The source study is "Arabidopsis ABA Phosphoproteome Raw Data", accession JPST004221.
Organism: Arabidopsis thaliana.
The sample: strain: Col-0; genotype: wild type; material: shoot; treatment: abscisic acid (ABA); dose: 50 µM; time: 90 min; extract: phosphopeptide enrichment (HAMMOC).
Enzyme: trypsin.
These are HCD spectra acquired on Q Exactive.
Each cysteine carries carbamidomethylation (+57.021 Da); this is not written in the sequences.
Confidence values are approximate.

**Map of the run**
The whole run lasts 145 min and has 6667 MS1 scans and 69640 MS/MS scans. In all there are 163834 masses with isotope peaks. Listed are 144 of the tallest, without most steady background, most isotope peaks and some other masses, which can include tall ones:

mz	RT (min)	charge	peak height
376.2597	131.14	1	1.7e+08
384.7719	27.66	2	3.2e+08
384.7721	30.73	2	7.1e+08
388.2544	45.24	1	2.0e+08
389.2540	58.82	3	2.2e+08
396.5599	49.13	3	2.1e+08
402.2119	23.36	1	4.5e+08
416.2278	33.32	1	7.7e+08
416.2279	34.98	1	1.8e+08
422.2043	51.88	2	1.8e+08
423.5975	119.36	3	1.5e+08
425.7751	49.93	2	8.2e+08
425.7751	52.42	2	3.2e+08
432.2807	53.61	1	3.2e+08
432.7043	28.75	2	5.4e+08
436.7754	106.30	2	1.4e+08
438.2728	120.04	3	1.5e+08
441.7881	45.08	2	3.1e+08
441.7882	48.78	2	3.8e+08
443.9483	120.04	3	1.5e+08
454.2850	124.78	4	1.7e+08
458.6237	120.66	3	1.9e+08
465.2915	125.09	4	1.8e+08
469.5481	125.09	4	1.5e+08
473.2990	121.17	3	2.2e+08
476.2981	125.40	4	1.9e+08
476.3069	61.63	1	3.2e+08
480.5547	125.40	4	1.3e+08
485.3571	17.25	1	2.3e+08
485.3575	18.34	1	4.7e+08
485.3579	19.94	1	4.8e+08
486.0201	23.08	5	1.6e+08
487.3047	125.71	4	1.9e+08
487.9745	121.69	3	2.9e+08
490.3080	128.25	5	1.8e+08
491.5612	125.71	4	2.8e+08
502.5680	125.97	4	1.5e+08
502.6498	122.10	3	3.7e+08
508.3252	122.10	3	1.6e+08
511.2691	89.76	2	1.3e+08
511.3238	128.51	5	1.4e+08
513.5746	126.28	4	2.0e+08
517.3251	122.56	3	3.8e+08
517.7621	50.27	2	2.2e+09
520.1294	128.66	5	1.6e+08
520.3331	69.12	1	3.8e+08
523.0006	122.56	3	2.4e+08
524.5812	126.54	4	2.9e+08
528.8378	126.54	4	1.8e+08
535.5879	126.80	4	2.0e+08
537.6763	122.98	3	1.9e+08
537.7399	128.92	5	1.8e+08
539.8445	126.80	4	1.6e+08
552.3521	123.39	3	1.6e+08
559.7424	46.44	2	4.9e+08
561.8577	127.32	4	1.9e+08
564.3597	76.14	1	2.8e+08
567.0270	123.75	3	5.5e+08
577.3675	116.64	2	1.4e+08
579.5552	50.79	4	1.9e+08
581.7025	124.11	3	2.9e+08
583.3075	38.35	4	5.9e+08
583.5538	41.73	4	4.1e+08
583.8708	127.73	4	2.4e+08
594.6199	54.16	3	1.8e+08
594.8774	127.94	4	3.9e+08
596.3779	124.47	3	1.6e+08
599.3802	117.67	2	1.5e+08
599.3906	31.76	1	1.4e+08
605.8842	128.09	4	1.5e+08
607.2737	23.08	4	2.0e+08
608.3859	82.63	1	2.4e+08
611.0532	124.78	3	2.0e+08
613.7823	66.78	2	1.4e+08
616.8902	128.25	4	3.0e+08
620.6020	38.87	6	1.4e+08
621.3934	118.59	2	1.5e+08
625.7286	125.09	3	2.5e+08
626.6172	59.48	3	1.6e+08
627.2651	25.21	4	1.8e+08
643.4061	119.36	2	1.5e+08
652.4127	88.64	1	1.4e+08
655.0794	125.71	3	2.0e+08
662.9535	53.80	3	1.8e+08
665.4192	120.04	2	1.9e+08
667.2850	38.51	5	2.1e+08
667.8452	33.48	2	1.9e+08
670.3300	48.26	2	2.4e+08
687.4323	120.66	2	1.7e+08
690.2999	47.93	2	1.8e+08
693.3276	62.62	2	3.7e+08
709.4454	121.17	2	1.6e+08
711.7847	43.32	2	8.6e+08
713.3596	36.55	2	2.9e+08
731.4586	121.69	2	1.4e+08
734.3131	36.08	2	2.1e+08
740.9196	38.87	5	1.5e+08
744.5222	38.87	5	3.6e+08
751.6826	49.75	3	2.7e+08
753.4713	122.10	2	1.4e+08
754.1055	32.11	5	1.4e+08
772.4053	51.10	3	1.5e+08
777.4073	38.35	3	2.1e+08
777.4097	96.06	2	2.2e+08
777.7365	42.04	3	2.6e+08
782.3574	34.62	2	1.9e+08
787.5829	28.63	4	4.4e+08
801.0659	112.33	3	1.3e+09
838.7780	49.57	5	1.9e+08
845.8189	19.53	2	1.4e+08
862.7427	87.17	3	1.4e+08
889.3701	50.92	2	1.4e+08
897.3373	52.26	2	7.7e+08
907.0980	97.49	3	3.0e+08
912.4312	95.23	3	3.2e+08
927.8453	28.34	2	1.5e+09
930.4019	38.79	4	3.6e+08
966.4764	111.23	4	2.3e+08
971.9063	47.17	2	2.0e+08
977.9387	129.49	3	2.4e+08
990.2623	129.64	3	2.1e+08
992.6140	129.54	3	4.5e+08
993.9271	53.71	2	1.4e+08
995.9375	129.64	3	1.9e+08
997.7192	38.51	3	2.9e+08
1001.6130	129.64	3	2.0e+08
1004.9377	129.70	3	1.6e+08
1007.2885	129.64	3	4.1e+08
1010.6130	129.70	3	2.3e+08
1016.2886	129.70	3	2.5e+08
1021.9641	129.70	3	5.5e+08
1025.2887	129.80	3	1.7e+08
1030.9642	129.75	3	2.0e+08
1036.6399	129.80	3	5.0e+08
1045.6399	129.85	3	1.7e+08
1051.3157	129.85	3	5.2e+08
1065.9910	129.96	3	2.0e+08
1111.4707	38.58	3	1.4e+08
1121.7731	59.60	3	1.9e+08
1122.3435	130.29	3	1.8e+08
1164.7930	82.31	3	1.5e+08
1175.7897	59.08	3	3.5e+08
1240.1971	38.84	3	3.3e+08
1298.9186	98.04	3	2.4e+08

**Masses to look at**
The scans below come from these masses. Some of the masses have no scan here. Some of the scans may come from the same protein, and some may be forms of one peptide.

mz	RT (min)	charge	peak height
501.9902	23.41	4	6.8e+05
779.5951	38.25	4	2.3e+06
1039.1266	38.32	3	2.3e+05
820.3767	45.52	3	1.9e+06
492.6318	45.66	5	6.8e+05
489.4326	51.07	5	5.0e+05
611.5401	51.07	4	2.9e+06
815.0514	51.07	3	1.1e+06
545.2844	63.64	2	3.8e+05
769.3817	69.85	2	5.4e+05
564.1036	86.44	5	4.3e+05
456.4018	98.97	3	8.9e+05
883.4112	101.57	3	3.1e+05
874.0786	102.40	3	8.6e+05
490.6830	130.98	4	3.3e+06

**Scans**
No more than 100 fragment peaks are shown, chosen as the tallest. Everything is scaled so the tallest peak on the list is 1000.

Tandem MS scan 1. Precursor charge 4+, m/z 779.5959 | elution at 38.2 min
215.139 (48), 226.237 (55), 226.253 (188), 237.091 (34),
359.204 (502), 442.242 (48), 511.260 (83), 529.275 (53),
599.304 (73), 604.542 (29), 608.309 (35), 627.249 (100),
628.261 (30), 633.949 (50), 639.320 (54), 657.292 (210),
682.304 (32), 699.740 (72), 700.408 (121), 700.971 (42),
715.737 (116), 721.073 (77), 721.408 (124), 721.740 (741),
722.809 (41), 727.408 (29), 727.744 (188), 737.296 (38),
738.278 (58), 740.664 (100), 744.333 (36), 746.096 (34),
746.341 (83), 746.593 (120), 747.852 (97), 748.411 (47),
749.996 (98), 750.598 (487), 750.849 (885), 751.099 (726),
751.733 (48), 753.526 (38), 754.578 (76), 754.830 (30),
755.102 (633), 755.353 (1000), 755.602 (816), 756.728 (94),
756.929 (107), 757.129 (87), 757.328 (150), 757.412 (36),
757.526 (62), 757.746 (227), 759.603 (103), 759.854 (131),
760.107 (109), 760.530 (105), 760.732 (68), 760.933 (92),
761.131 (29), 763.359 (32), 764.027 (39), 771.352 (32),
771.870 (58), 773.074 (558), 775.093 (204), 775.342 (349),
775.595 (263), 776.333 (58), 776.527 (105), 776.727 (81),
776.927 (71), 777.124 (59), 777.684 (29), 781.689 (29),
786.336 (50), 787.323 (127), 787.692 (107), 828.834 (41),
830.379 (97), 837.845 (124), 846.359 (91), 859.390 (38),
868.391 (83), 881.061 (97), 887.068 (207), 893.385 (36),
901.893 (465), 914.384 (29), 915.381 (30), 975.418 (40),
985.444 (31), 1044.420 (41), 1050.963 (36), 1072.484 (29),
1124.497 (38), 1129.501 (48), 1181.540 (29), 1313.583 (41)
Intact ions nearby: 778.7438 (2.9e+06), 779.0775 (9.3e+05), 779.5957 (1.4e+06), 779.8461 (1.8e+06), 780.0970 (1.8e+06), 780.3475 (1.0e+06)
Ions assigned:
755.353: precursor-H3PO4(4+) 13C
755.602: precursor-H3PO4(4+) 13C2
755.102: precursor-H3PO4(4+)
359.204: y3
901.893: b15(2+)
775.342: precursor-NH3(4+)
775.595: precursor-NH3(4+) 13C
657.292: b6
775.093: precursor-H2O(4+)
787.323: b13(2+)
837.845: b14(2+)
787.692: b21(3+)
627.249: y5
749.996: b20(3+)
830.379: b22(3+)
868.391: y7
738.278: y6-NH3
771.870: y14(2+)
529.275: y5-H3PO4
633.949: b16(3+)
786.336: b7
1129.501: y10
442.242: y4-H3PO4
700.971: b19(3+)
722.809: b12(2+)
1044.420: b9
1313.583: y12
828.834: b14-H2O(2+)
859.390: b23(3+)
737.296: y6-H2O
1124.497: b20(2+)
893.385: b15-NH3(2+)
1050.963: b19(2+)
608.309: y12-H3PO4(2+)
763.359: y14-NH3(2+)
915.381: b8
1072.484: y9
Match: REEGGQEEEERDETKPSGGFLQST[+79.9663]PSR 85%; else REEGGQEEEERDETKPSGGFLQS[+79.9663]TPSR 15%
These differ only in where the modification sits.

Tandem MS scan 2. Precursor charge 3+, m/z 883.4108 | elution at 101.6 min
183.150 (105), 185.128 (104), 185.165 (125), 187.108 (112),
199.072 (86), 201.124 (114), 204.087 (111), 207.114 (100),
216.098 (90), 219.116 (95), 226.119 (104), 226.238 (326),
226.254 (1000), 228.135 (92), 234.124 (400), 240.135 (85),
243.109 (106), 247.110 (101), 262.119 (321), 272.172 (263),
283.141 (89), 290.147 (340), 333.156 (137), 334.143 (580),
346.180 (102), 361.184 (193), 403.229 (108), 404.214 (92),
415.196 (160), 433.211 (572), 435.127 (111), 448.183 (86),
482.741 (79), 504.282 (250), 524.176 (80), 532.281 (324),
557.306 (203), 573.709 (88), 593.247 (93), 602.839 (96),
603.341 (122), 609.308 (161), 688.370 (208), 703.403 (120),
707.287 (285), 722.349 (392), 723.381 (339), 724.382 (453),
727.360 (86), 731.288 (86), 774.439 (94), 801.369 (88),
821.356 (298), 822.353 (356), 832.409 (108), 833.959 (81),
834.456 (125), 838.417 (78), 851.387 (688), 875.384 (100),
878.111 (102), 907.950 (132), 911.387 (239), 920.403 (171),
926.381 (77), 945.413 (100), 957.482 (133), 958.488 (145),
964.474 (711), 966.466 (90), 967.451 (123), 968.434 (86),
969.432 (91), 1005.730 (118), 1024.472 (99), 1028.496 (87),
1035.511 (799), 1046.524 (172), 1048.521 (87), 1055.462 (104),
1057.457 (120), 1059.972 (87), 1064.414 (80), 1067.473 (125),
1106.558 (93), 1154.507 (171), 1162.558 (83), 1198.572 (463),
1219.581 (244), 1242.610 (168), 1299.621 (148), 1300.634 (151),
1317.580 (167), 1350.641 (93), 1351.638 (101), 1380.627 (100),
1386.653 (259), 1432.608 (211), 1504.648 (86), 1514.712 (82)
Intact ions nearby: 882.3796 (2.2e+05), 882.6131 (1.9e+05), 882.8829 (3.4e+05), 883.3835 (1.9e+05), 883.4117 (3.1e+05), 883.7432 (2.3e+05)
Ions assigned:
1035.511: y8
964.474: y7
851.387: y6
334.143: b3
433.211: b4
1198.572: y9
722.349: y5
290.147: y2
532.281: b5
1386.653: y11
504.282: y4
688.370: b7
1300.634: y10 13C
1299.621: y10
187.108: b2
403.229: y3
346.180: internal VM[+15.9949]V
1514.712: y12
482.741: y7(2+)
Match: SVM[+15.9949]VVGVDDSEQSTYALEW[+31.9898]TLDR 90%

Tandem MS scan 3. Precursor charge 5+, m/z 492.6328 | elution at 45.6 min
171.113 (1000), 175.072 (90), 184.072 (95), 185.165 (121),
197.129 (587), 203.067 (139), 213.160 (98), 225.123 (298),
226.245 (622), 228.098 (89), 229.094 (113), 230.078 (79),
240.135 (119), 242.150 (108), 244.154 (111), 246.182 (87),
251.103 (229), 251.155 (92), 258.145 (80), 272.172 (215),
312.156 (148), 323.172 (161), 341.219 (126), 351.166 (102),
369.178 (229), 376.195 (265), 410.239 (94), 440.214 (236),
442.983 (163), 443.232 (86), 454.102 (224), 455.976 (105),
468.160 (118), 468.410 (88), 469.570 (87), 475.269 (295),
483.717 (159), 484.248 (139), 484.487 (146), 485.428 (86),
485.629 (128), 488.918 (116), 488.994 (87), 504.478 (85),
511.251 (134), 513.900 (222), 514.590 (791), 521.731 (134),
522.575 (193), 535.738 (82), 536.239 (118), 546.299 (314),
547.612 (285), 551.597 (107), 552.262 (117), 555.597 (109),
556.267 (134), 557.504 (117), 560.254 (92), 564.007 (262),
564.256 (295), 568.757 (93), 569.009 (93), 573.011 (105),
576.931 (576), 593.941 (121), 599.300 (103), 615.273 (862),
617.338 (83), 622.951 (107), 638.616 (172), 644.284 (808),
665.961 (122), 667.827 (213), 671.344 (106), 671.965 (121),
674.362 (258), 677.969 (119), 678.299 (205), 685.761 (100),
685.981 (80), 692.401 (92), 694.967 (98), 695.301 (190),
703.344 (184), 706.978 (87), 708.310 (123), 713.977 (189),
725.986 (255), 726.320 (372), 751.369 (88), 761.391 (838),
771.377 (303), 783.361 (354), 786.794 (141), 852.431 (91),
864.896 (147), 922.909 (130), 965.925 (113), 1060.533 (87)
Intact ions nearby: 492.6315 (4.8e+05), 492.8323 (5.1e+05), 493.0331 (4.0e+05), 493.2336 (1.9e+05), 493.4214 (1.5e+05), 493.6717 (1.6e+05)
Ions assigned:
171.113: b2
615.273: y15(3+)
644.284: y16(3+)
576.931: y14(3+)
726.320: y19(3+) 13C
783.361: y13(2+)
725.986: y19(3+)
667.827: y11(2+)
678.299: y17(3+) 13C
522.575: y13(3+)
703.344: y12(2+)
864.896: y14(2+)
341.219: b4
240.135: internal LGS-H2O
677.969: y17(3+)
965.925: y16(2+)
671.344: y12-CH4SO(2+)
599.300: y10(2+)
410.239: b5-H2O
692.401: y6
852.431: y7
706.978: y18(3+)
1060.533: y9
246.182: y2
258.145: internal LGS
Match: AVLGSTSDYCAHHAHCSVM[+15.9949]IVK 99%

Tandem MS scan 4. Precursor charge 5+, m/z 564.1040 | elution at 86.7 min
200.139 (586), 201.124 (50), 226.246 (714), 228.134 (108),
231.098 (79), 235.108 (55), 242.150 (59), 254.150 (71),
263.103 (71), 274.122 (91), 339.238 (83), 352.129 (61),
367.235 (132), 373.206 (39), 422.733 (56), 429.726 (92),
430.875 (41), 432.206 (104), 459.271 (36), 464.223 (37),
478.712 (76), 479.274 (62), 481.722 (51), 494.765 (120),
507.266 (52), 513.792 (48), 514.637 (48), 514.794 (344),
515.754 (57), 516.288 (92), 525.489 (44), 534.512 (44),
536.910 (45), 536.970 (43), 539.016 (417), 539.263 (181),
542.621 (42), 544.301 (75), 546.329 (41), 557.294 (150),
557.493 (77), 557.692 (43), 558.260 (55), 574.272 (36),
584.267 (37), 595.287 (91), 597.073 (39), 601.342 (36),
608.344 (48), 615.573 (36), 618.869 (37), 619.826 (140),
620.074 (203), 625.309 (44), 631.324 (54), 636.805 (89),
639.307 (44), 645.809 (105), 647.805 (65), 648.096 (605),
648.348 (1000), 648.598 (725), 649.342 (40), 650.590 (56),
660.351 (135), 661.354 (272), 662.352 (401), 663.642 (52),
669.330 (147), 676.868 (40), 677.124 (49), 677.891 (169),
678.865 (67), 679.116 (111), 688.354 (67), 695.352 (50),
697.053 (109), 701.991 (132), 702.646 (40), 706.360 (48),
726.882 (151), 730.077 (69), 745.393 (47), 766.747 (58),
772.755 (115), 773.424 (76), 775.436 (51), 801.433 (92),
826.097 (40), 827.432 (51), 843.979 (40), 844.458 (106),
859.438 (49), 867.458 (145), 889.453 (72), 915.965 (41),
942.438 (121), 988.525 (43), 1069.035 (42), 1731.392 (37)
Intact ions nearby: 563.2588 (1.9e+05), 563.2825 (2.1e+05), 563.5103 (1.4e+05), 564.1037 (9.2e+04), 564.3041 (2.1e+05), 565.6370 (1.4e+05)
Ions assigned:
200.139: a2
662.352: b18(3+)
494.765: y10(2+)
772.755: y22(3+)
228.134: b2
544.301: y11(2+)
889.453: y9
608.344: y6
745.393: y7
536.970: y16(3+)
988.525: y10
826.097: y23(3+)
373.206: y7(2+)
Match: NILCEVVDKHHASILVVGSHGYGAIK 90%

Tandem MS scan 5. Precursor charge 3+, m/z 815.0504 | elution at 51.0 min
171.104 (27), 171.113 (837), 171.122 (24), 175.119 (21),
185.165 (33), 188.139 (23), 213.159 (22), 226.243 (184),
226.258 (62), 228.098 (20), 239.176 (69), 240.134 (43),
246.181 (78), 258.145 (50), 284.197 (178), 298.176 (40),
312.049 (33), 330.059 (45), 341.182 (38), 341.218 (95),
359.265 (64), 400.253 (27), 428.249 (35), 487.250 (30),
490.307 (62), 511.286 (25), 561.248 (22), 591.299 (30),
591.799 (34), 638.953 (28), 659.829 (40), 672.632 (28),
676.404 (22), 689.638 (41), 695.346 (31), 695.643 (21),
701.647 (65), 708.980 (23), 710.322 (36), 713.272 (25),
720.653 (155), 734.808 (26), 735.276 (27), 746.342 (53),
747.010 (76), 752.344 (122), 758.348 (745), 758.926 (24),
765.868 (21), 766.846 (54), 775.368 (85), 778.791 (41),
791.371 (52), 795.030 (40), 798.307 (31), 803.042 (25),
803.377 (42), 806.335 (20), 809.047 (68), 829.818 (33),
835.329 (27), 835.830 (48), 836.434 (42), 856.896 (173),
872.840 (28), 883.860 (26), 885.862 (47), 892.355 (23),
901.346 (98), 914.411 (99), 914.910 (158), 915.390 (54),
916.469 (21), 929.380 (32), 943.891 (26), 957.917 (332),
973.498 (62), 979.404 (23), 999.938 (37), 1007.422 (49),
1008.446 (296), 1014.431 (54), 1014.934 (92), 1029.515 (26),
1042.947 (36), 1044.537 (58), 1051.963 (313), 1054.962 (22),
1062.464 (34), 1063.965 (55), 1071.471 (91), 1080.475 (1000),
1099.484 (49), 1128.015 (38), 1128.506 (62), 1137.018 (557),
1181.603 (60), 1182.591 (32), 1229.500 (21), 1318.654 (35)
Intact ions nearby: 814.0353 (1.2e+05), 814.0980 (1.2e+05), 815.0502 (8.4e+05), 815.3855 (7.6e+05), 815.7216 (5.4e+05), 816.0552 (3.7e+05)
Compared with scan 3, this peptide measures about 16.00 Da lighter. Recurring here: that scan's b2, b4 and y2. Moved by the same mass, divided by the ion's charge: that scan's y6 to 676.404, y7 to 836.434, y9 to 1044.537, y10(2+) to 591.299, y11(2+) to 659.829.
Ions assigned:
1080.475: y19(2+)
171.113: b2
758.348: y20(3+)
1137.018: y20(2+)
957.917: y16(2+)
1051.963: y18(2+)
1008.446: y17(2+)
284.197: b3
856.896: y14(2+)
914.910: y15(2+) 13C
720.653: y19(3+)
914.411: y15(2+)
341.218: b4
1071.471: y19-H2O(2+)
775.368: y13(2+)
246.181: y2
809.047: precursor-H2O(3+)
359.265: y3
490.307: y4
973.498: y8
1128.506: y20-NH3(2+)
1181.603: y10
1044.537: y9
766.846: y13-NH3(2+)
791.371: y21(3+)
258.145: internal LGS
1099.484: b20(2+)
240.134: internal LGS-H2O
836.434: y7
659.829: y11(2+)
1128.015: y20-H2O(2+)
999.938: y17-NH3(2+)
1042.947: b19(2+)
428.249: b5
1318.654: y11
591.799: y10(2+) 13C
185.165: internal VL-CO
695.346: y12(2+)
591.299: y10(2+)
487.250: y8(2+)
400.253: a5
511.286: b6-H2O
676.404: y6
213.159: internal VL
Match: AVLGSTSDYCAHHAHCSVMIVK 99%

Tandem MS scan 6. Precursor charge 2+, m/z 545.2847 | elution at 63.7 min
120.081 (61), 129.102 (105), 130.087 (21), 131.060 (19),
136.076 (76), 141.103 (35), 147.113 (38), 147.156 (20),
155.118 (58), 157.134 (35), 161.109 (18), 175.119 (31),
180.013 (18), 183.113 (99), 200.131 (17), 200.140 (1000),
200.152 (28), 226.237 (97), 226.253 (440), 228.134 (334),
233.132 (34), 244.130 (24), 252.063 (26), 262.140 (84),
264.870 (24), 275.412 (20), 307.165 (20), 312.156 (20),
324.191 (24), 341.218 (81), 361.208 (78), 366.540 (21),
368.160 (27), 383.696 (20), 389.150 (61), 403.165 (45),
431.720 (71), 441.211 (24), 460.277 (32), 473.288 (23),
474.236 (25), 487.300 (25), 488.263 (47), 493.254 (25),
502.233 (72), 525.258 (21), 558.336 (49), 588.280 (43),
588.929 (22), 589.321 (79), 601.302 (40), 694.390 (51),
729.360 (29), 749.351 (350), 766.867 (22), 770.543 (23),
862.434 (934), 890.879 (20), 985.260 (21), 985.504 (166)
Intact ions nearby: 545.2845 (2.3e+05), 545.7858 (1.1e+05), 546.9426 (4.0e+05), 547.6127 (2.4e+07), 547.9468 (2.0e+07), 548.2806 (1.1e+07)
Ions assigned:
200.140: a2
862.434: y7
749.351: y6
228.134: b2
129.102: y1-H2O
262.140: y2
341.218: b3
589.321: y5
361.208: y3
502.233: internal LCEV
431.720: y7(2+)
389.150: internal CEV
488.263: y8(2+)
403.165: internal LCE
147.113: y1
460.277: y4
729.360: b6
324.191: b3-NH3
244.130: y2-H2O
130.087: y1-NH3
Match: NILCEVVDK 99%

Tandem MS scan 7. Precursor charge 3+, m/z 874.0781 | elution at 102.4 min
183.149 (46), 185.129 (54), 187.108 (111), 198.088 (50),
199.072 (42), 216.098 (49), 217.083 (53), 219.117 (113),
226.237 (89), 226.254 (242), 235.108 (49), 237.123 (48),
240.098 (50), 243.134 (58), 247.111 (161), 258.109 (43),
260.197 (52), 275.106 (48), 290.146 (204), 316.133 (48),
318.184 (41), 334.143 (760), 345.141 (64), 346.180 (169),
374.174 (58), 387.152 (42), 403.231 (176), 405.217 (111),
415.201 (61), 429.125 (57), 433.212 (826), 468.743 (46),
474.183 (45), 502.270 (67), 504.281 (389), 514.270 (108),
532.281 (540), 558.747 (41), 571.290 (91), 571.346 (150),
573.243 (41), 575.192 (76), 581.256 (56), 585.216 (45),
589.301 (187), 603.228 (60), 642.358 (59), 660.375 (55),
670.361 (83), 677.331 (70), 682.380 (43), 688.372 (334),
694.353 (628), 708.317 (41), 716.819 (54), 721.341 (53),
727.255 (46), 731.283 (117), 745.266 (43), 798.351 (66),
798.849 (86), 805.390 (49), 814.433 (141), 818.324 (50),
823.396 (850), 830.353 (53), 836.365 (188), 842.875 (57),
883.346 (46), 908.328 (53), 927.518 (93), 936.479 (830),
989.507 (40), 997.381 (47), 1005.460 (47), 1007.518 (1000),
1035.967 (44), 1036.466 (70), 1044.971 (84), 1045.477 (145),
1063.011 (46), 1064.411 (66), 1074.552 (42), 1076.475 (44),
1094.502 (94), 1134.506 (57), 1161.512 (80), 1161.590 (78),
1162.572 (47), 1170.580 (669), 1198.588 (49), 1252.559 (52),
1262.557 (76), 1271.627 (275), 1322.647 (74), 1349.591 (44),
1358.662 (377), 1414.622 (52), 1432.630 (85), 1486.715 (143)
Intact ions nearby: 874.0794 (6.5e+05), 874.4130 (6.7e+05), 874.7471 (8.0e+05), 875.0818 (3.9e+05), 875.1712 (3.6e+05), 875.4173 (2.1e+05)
Compared with scan 2, the neutral mass is about 28.00 Da lighter. Recurring here: scan 2's b2, b3, b4, b5, b7, y2, y3 and y4. Moved by the same mass, divided by the ion's charge: that scan's y5 to 694.353, y6 to 823.396, y7 to 936.479, y7(2+) to 468.743, y8 to 1007.518.
Ions assigned:
1007.518: y8
823.396: y6
936.479: y7
433.212: b4
334.143: b3
1170.580: y9
694.353: y5
532.281: b5
504.281: y4
1358.662: y11
688.372: b7
1271.627: y10
290.146: y2
589.301: b6
403.231: y3
346.180: internal VM[+15.9949]V
247.111: internal VM[+15.9949]
1045.477: y18(2+) 13C
1486.715: y12
219.117: internal VM[+15.9949]-CO
187.108: b2
405.217: a4
514.270: b5-H2O
1094.502: y19(2+)
571.290: b6-H2O
1432.630: b14-H2O
1044.971: y18(2+)
670.361: b7-H2O
1262.557: b12
1036.466: y18-NH3(2+)
677.331: y5-NH3
345.141: internal SEQ
415.201: b4-H2O
243.134: internal LE
1134.506: b11
660.375: a7
185.129: internal AL
217.083: internal SE
198.088: internal QS-H2O
240.098: internal EQ-H2O
235.108: internal YA
805.390: y6-H2O
216.098: internal QS
316.133: b3-H2O
1005.460: b10
468.743: y7(2+)
1035.967: y18-H2O(2+)
1349.591: b13
258.109: internal EQ
387.152: internal GVDD
199.072: internal SE-H2O
989.507: y8-H2O
Match: SVM[+15.9949]VVGVDDSEQSTYALEW[+3.9949]TLDR 90%

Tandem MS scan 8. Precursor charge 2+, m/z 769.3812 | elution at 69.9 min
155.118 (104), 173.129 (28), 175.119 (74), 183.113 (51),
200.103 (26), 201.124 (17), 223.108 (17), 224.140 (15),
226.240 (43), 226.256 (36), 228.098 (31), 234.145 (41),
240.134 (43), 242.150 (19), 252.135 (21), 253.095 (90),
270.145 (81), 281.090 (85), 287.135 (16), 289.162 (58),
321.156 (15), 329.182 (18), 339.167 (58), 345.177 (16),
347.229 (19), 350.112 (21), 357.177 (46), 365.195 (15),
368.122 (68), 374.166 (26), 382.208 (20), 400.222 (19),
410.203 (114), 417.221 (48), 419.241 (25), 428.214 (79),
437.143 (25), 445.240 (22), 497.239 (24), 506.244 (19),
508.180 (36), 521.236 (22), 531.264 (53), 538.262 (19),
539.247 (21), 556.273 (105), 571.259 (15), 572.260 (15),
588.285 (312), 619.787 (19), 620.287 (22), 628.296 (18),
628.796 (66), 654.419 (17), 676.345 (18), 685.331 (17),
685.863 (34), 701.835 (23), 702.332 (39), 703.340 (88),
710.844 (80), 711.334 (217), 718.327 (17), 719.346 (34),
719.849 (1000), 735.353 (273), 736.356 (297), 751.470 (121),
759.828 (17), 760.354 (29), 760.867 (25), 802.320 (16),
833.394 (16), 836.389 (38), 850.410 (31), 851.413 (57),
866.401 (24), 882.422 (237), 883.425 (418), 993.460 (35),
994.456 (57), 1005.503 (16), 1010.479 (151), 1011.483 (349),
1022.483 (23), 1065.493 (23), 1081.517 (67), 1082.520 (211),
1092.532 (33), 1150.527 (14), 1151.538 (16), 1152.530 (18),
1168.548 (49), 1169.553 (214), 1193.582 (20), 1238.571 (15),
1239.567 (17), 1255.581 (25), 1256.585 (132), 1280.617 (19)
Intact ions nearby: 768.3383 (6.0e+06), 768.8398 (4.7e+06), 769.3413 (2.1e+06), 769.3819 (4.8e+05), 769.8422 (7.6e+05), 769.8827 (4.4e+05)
Ions assigned:
588.285: y11-H2O(2+)
751.470: y7
428.214: b5-H2O
240.134: b3-H2O
234.145: y2
1092.532: y10
760.867: precursor-NH3(2+)
620.287: b7
1193.582: y11
347.229: y3
538.262: y10-NH3(2+)
1280.617: y12
654.419: y6
345.177: b4
1005.503: y9
Match: GSLSTSSS[+79.9663]PPPLLSK 90%; else GSLSTSS[+79.9663]SPPPLLSK 5%
These differ only in where the modification sits.

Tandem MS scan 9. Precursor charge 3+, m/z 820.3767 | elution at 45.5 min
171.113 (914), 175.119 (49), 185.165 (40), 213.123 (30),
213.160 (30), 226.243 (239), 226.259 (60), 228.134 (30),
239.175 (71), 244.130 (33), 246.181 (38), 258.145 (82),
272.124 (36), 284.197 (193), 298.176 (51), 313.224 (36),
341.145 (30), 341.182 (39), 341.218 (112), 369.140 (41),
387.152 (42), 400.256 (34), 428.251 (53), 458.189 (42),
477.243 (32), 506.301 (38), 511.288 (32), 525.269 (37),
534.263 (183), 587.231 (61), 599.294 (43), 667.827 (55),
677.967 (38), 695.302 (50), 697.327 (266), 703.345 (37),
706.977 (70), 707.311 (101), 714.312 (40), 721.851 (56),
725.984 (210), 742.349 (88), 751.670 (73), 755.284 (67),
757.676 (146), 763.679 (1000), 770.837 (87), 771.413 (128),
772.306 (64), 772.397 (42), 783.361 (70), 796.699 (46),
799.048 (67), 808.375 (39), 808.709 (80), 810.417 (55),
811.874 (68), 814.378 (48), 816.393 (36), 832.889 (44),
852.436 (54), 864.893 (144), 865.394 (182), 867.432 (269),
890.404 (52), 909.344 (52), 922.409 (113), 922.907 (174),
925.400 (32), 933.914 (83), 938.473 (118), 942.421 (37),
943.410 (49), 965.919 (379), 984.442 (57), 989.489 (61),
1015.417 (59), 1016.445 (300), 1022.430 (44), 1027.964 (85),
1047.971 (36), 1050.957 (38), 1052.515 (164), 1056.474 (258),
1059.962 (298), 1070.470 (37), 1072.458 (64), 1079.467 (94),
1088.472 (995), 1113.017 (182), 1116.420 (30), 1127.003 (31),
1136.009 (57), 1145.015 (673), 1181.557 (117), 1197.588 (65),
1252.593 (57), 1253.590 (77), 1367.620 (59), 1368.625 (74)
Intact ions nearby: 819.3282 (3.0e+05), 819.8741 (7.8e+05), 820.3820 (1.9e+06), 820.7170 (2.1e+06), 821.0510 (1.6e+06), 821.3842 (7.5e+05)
The same neutral mass as scan 3, at another charge and at about the same time. Recurring here: that scan's y7, y10(2+), y11(2+), y12(2+), y13(2+), y14(2+), y16(2+) and y19(3+).
Ions assigned:
763.679: y20(3+)
1088.472: y19(2+)
171.113: b2
1145.015: y20(2+)
965.919: y16(2+)
1016.445: y17(2+)
1059.962: y18(2+)
1056.474: y19-CH4SO(2+)
725.984: y19(3+)
284.197: b3
865.394: y14(2+) 13C
1113.017: y20-CH4SO(2+)
922.907: y15(2+) 13C
864.893: y14(2+)
922.409: y15(2+)
341.218: b4
1079.467: y19-H2O(2+)
1027.964: y18-CH4SO(2+)
258.145: internal LGS
783.361: y13(2+)
799.048: precursor-CH4SO(3+)
1197.588: y10
989.489: y8
984.442: y17-CH4SO(2+)
1136.009: y20-H2O(2+)
667.827: y11(2+)
852.436: y7
428.251: b5
890.404: y15-CH4SO(2+)
814.378: precursor-H2O(3+)
796.699: y21(3+)
832.889: y14-CH4SO(2+)
599.294: y10(2+)
185.165: internal VL-CO
506.301: y4
246.181: y2
703.345: y12(2+)
313.224: a4
400.256: a5
511.288: b6-H2O
213.160: internal VL
Match: AVLGSTSDYCAHHAHCSVM[+15.9949]IVK 90%

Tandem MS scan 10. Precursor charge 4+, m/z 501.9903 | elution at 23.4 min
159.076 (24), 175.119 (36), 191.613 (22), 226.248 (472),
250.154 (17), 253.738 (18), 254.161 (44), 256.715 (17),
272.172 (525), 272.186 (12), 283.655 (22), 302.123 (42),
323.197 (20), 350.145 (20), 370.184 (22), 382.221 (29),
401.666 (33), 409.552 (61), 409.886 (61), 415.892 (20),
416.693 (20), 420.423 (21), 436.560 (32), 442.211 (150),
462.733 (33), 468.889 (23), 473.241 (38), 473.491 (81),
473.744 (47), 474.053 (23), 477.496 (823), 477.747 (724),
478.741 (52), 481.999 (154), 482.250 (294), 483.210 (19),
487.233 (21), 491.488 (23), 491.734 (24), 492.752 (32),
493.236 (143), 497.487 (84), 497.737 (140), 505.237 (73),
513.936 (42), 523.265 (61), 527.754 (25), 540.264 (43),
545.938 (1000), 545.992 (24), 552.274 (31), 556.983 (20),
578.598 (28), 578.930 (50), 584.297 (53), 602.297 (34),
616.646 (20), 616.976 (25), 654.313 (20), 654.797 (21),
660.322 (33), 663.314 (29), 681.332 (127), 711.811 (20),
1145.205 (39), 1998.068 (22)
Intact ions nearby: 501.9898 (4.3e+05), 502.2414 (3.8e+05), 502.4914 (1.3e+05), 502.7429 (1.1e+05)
Ions assigned:
477.496: precursor-H3PO4(4+)
477.747: precursor-H3PO4(4+) 13C
272.172: y2
442.211: y10(3+)
497.737: precursor-NH3(4+)
681.332: b6
497.487: precursor-H2O(4+)
578.930: b14(3+) 13C
254.161: b2
175.119: y1
382.221: b3
663.314: b6-H2O
578.598: b14(3+)
191.613: b3(2+)
370.184: y8(3+)
283.655: b5(2+)
350.145: y5(2+)
711.811: y11-NH3(2+)
Match: RPQPSDSERPRPYS[+79.9663]PR 80%; else RPQPSDS[+79.9663]ERPRPYSPR 20%
These differ only in where the modification sits.

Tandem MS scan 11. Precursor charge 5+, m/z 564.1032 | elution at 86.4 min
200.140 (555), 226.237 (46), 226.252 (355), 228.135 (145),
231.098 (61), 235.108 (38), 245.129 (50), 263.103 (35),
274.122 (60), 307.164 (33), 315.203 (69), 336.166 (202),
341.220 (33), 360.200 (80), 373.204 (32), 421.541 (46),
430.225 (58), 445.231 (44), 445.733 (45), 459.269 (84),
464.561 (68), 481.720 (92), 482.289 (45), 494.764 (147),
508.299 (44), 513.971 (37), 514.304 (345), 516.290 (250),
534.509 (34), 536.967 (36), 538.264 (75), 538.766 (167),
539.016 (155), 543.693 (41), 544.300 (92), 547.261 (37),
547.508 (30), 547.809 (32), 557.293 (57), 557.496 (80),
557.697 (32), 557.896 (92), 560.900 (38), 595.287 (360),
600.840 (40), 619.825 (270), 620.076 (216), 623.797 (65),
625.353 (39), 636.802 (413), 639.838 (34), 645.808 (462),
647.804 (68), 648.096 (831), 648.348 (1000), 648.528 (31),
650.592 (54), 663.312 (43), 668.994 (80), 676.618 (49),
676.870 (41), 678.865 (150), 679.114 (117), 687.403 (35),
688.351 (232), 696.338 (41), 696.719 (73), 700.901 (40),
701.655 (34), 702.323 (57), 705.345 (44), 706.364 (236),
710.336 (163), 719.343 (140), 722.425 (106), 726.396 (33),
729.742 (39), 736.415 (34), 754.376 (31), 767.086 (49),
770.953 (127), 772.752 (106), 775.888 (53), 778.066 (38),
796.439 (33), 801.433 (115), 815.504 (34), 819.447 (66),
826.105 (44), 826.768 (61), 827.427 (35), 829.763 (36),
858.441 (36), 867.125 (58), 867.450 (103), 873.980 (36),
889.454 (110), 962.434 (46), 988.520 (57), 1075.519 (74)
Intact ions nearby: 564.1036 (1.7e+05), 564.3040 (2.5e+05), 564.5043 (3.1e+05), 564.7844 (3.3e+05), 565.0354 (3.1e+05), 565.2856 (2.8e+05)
Same precursor as scan 4 and at about the same time. The peaks in common include that scan's y7(2+), y9, y10, y10(2+), y11(2+), y16(3+), y22(3+) and y23(3+).
Ions assigned:
200.140: a2
494.764: y10(2+)
228.135: b2
889.454: y9
772.752: y22(3+)
544.300: y11(2+)
696.719: y20(3+)
988.520: y10
445.733: y9(2+) 13C
826.105: y23(3+)
445.231: y9(2+)
600.840: y12(2+)
700.901: y14(2+)
729.742: y21(3+)
625.353: y18(3+)
536.967: y16(3+)
736.415: y15(2+)
341.220: b3
796.439: y16-NH3(2+)
373.204: y7(2+)
Match: NILCEVVDKHHASILVVGSHGYGAIK 99%

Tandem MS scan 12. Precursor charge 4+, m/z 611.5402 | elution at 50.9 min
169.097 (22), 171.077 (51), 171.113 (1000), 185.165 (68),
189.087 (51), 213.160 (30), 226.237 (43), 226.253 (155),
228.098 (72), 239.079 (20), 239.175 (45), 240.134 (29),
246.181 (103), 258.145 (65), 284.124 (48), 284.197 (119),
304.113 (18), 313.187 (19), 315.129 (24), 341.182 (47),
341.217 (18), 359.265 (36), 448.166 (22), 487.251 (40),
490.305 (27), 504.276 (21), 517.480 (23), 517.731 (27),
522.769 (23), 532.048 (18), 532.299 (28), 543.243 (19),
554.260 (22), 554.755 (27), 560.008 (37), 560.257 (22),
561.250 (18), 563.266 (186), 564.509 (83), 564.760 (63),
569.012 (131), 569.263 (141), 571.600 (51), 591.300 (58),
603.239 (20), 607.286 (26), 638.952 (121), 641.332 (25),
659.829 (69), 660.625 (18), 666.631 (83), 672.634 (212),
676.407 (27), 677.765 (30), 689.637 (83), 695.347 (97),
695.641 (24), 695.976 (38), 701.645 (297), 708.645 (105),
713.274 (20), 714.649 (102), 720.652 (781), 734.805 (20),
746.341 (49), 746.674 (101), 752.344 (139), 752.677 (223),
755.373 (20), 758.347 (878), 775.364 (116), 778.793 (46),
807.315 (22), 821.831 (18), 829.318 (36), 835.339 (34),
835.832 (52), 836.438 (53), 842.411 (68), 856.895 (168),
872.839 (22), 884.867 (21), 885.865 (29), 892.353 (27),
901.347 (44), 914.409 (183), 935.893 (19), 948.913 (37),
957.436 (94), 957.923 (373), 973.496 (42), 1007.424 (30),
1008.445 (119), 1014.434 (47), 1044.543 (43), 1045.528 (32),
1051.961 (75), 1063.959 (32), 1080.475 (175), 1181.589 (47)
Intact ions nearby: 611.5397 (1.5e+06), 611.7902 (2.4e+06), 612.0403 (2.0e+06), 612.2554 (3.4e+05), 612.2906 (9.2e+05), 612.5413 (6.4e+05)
Same neutral mass as scan 5, at another charge and at about the same time. Shared peaks include that scan's y14(2+), y15(2+), y16(2+), y17(2+), y18(2+), y19(2+), y19(3+) and y20(3+).
Ions assigned:
171.113: b2
758.347: y20(3+)
720.652: y19(3+)
957.923: y16(2+)
701.645: y18(3+)
672.634: y17(3+)
914.409: y15(2+)
1080.475: y19(2+)
856.895: y14(2+)
569.263: y20(4+) 13C
569.012: y20(4+)
638.952: y16(3+)
1008.445: y17(2+)
284.197: b3
775.364: y13(2+)
246.181: y2
695.347: y12(2+)
1051.961: y18(2+)
659.829: y11(2+)
185.165: internal VL-CO
258.145: internal LGS
591.300: y10(2+)
836.438: y7
171.077: internal ST-H2O
571.600: y14(3+)
189.087: internal ST
1181.589: y10
973.496: y8
487.251: y8(2+)
948.913: y16-H2O(2+)
359.265: y3
213.160: internal VL
240.134: internal LGS-H2O
676.407: y6
490.305: y4
607.286: precursor-NH3(4+)
522.769: y9(2+)
341.217: b4
304.113: internal TSD
Match: AVLGSTSDYCAHHAHCSVMIVK 99%

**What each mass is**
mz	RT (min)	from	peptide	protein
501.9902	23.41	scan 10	RPQPSDSERPRPYS[+79.9663]PR (site uncertain)	Similarity to transcription regulator (Q9FK48)
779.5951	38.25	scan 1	REEGGQEEEERDETKPSGGFLQST[+79.9663]PSR (site uncertain)	At3g26490
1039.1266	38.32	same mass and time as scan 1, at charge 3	REEGGQEEEERDETKPSGGFLQST[+79.9663]PSR (site uncertain)	At3g26490
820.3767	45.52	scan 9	AVLGSTSDYCAHHAHCSVM[+15.9949]IVK	UspA domain-containing protein (A0A5S9X7V0)
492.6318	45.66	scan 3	AVLGSTSDYCAHHAHCSVM[+15.9949]IVK	UspA domain-containing protein (A0A5S9X7V0)
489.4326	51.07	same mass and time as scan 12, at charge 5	AVLGSTSDYCAHHAHCSVMIVK	UspA domain-containing protein (A0A5S9X7V0)
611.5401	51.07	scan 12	AVLGSTSDYCAHHAHCSVMIVK	UspA domain-containing protein (A0A5S9X7V0)
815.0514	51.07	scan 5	AVLGSTSDYCAHHAHCSVMIVK	UspA domain-containing protein (A0A5S9X7V0)
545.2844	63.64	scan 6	NILCEVVDK	UspA domain-containing protein (A0A5S9X7V0)
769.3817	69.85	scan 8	GSLSTSSS[+79.9663]PPPLLSK (site uncertain)	At3g26490
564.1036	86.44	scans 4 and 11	NILCEVVDKHHASILVVGSHGYGAIK	UspA domain-containing protein (A0A5S9X7V0)
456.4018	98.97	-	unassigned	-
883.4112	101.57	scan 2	SVM[+15.9949]VVGVDDSEQSTYALEW[+31.9898]TLDR	UspA domain-containing protein (A0A5S9X7V0)
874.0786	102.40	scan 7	SVM[+15.9949]VVGVDDSEQSTYALEW[+3.9949]TLDR	UspA domain-containing protein (A0A5S9X7V0)
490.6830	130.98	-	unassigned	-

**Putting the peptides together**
- Scans 1 and 8: 2 peptides of BTB/POZ domain-containing protein At3g26490 (At3g26490, Q9LIM6). These scans cover residues 392-406 and 533-559 of its 588 residues.
- Scans 2, 3, 4, 5, 6, 7, 9, 11 and 12: 4 peptides of UspA domain-containing protein (C24_LOCUS11137, A0A5S9X7V0). These scans cover residues 8-30, 142-167 and 169-190 of its 196 residues.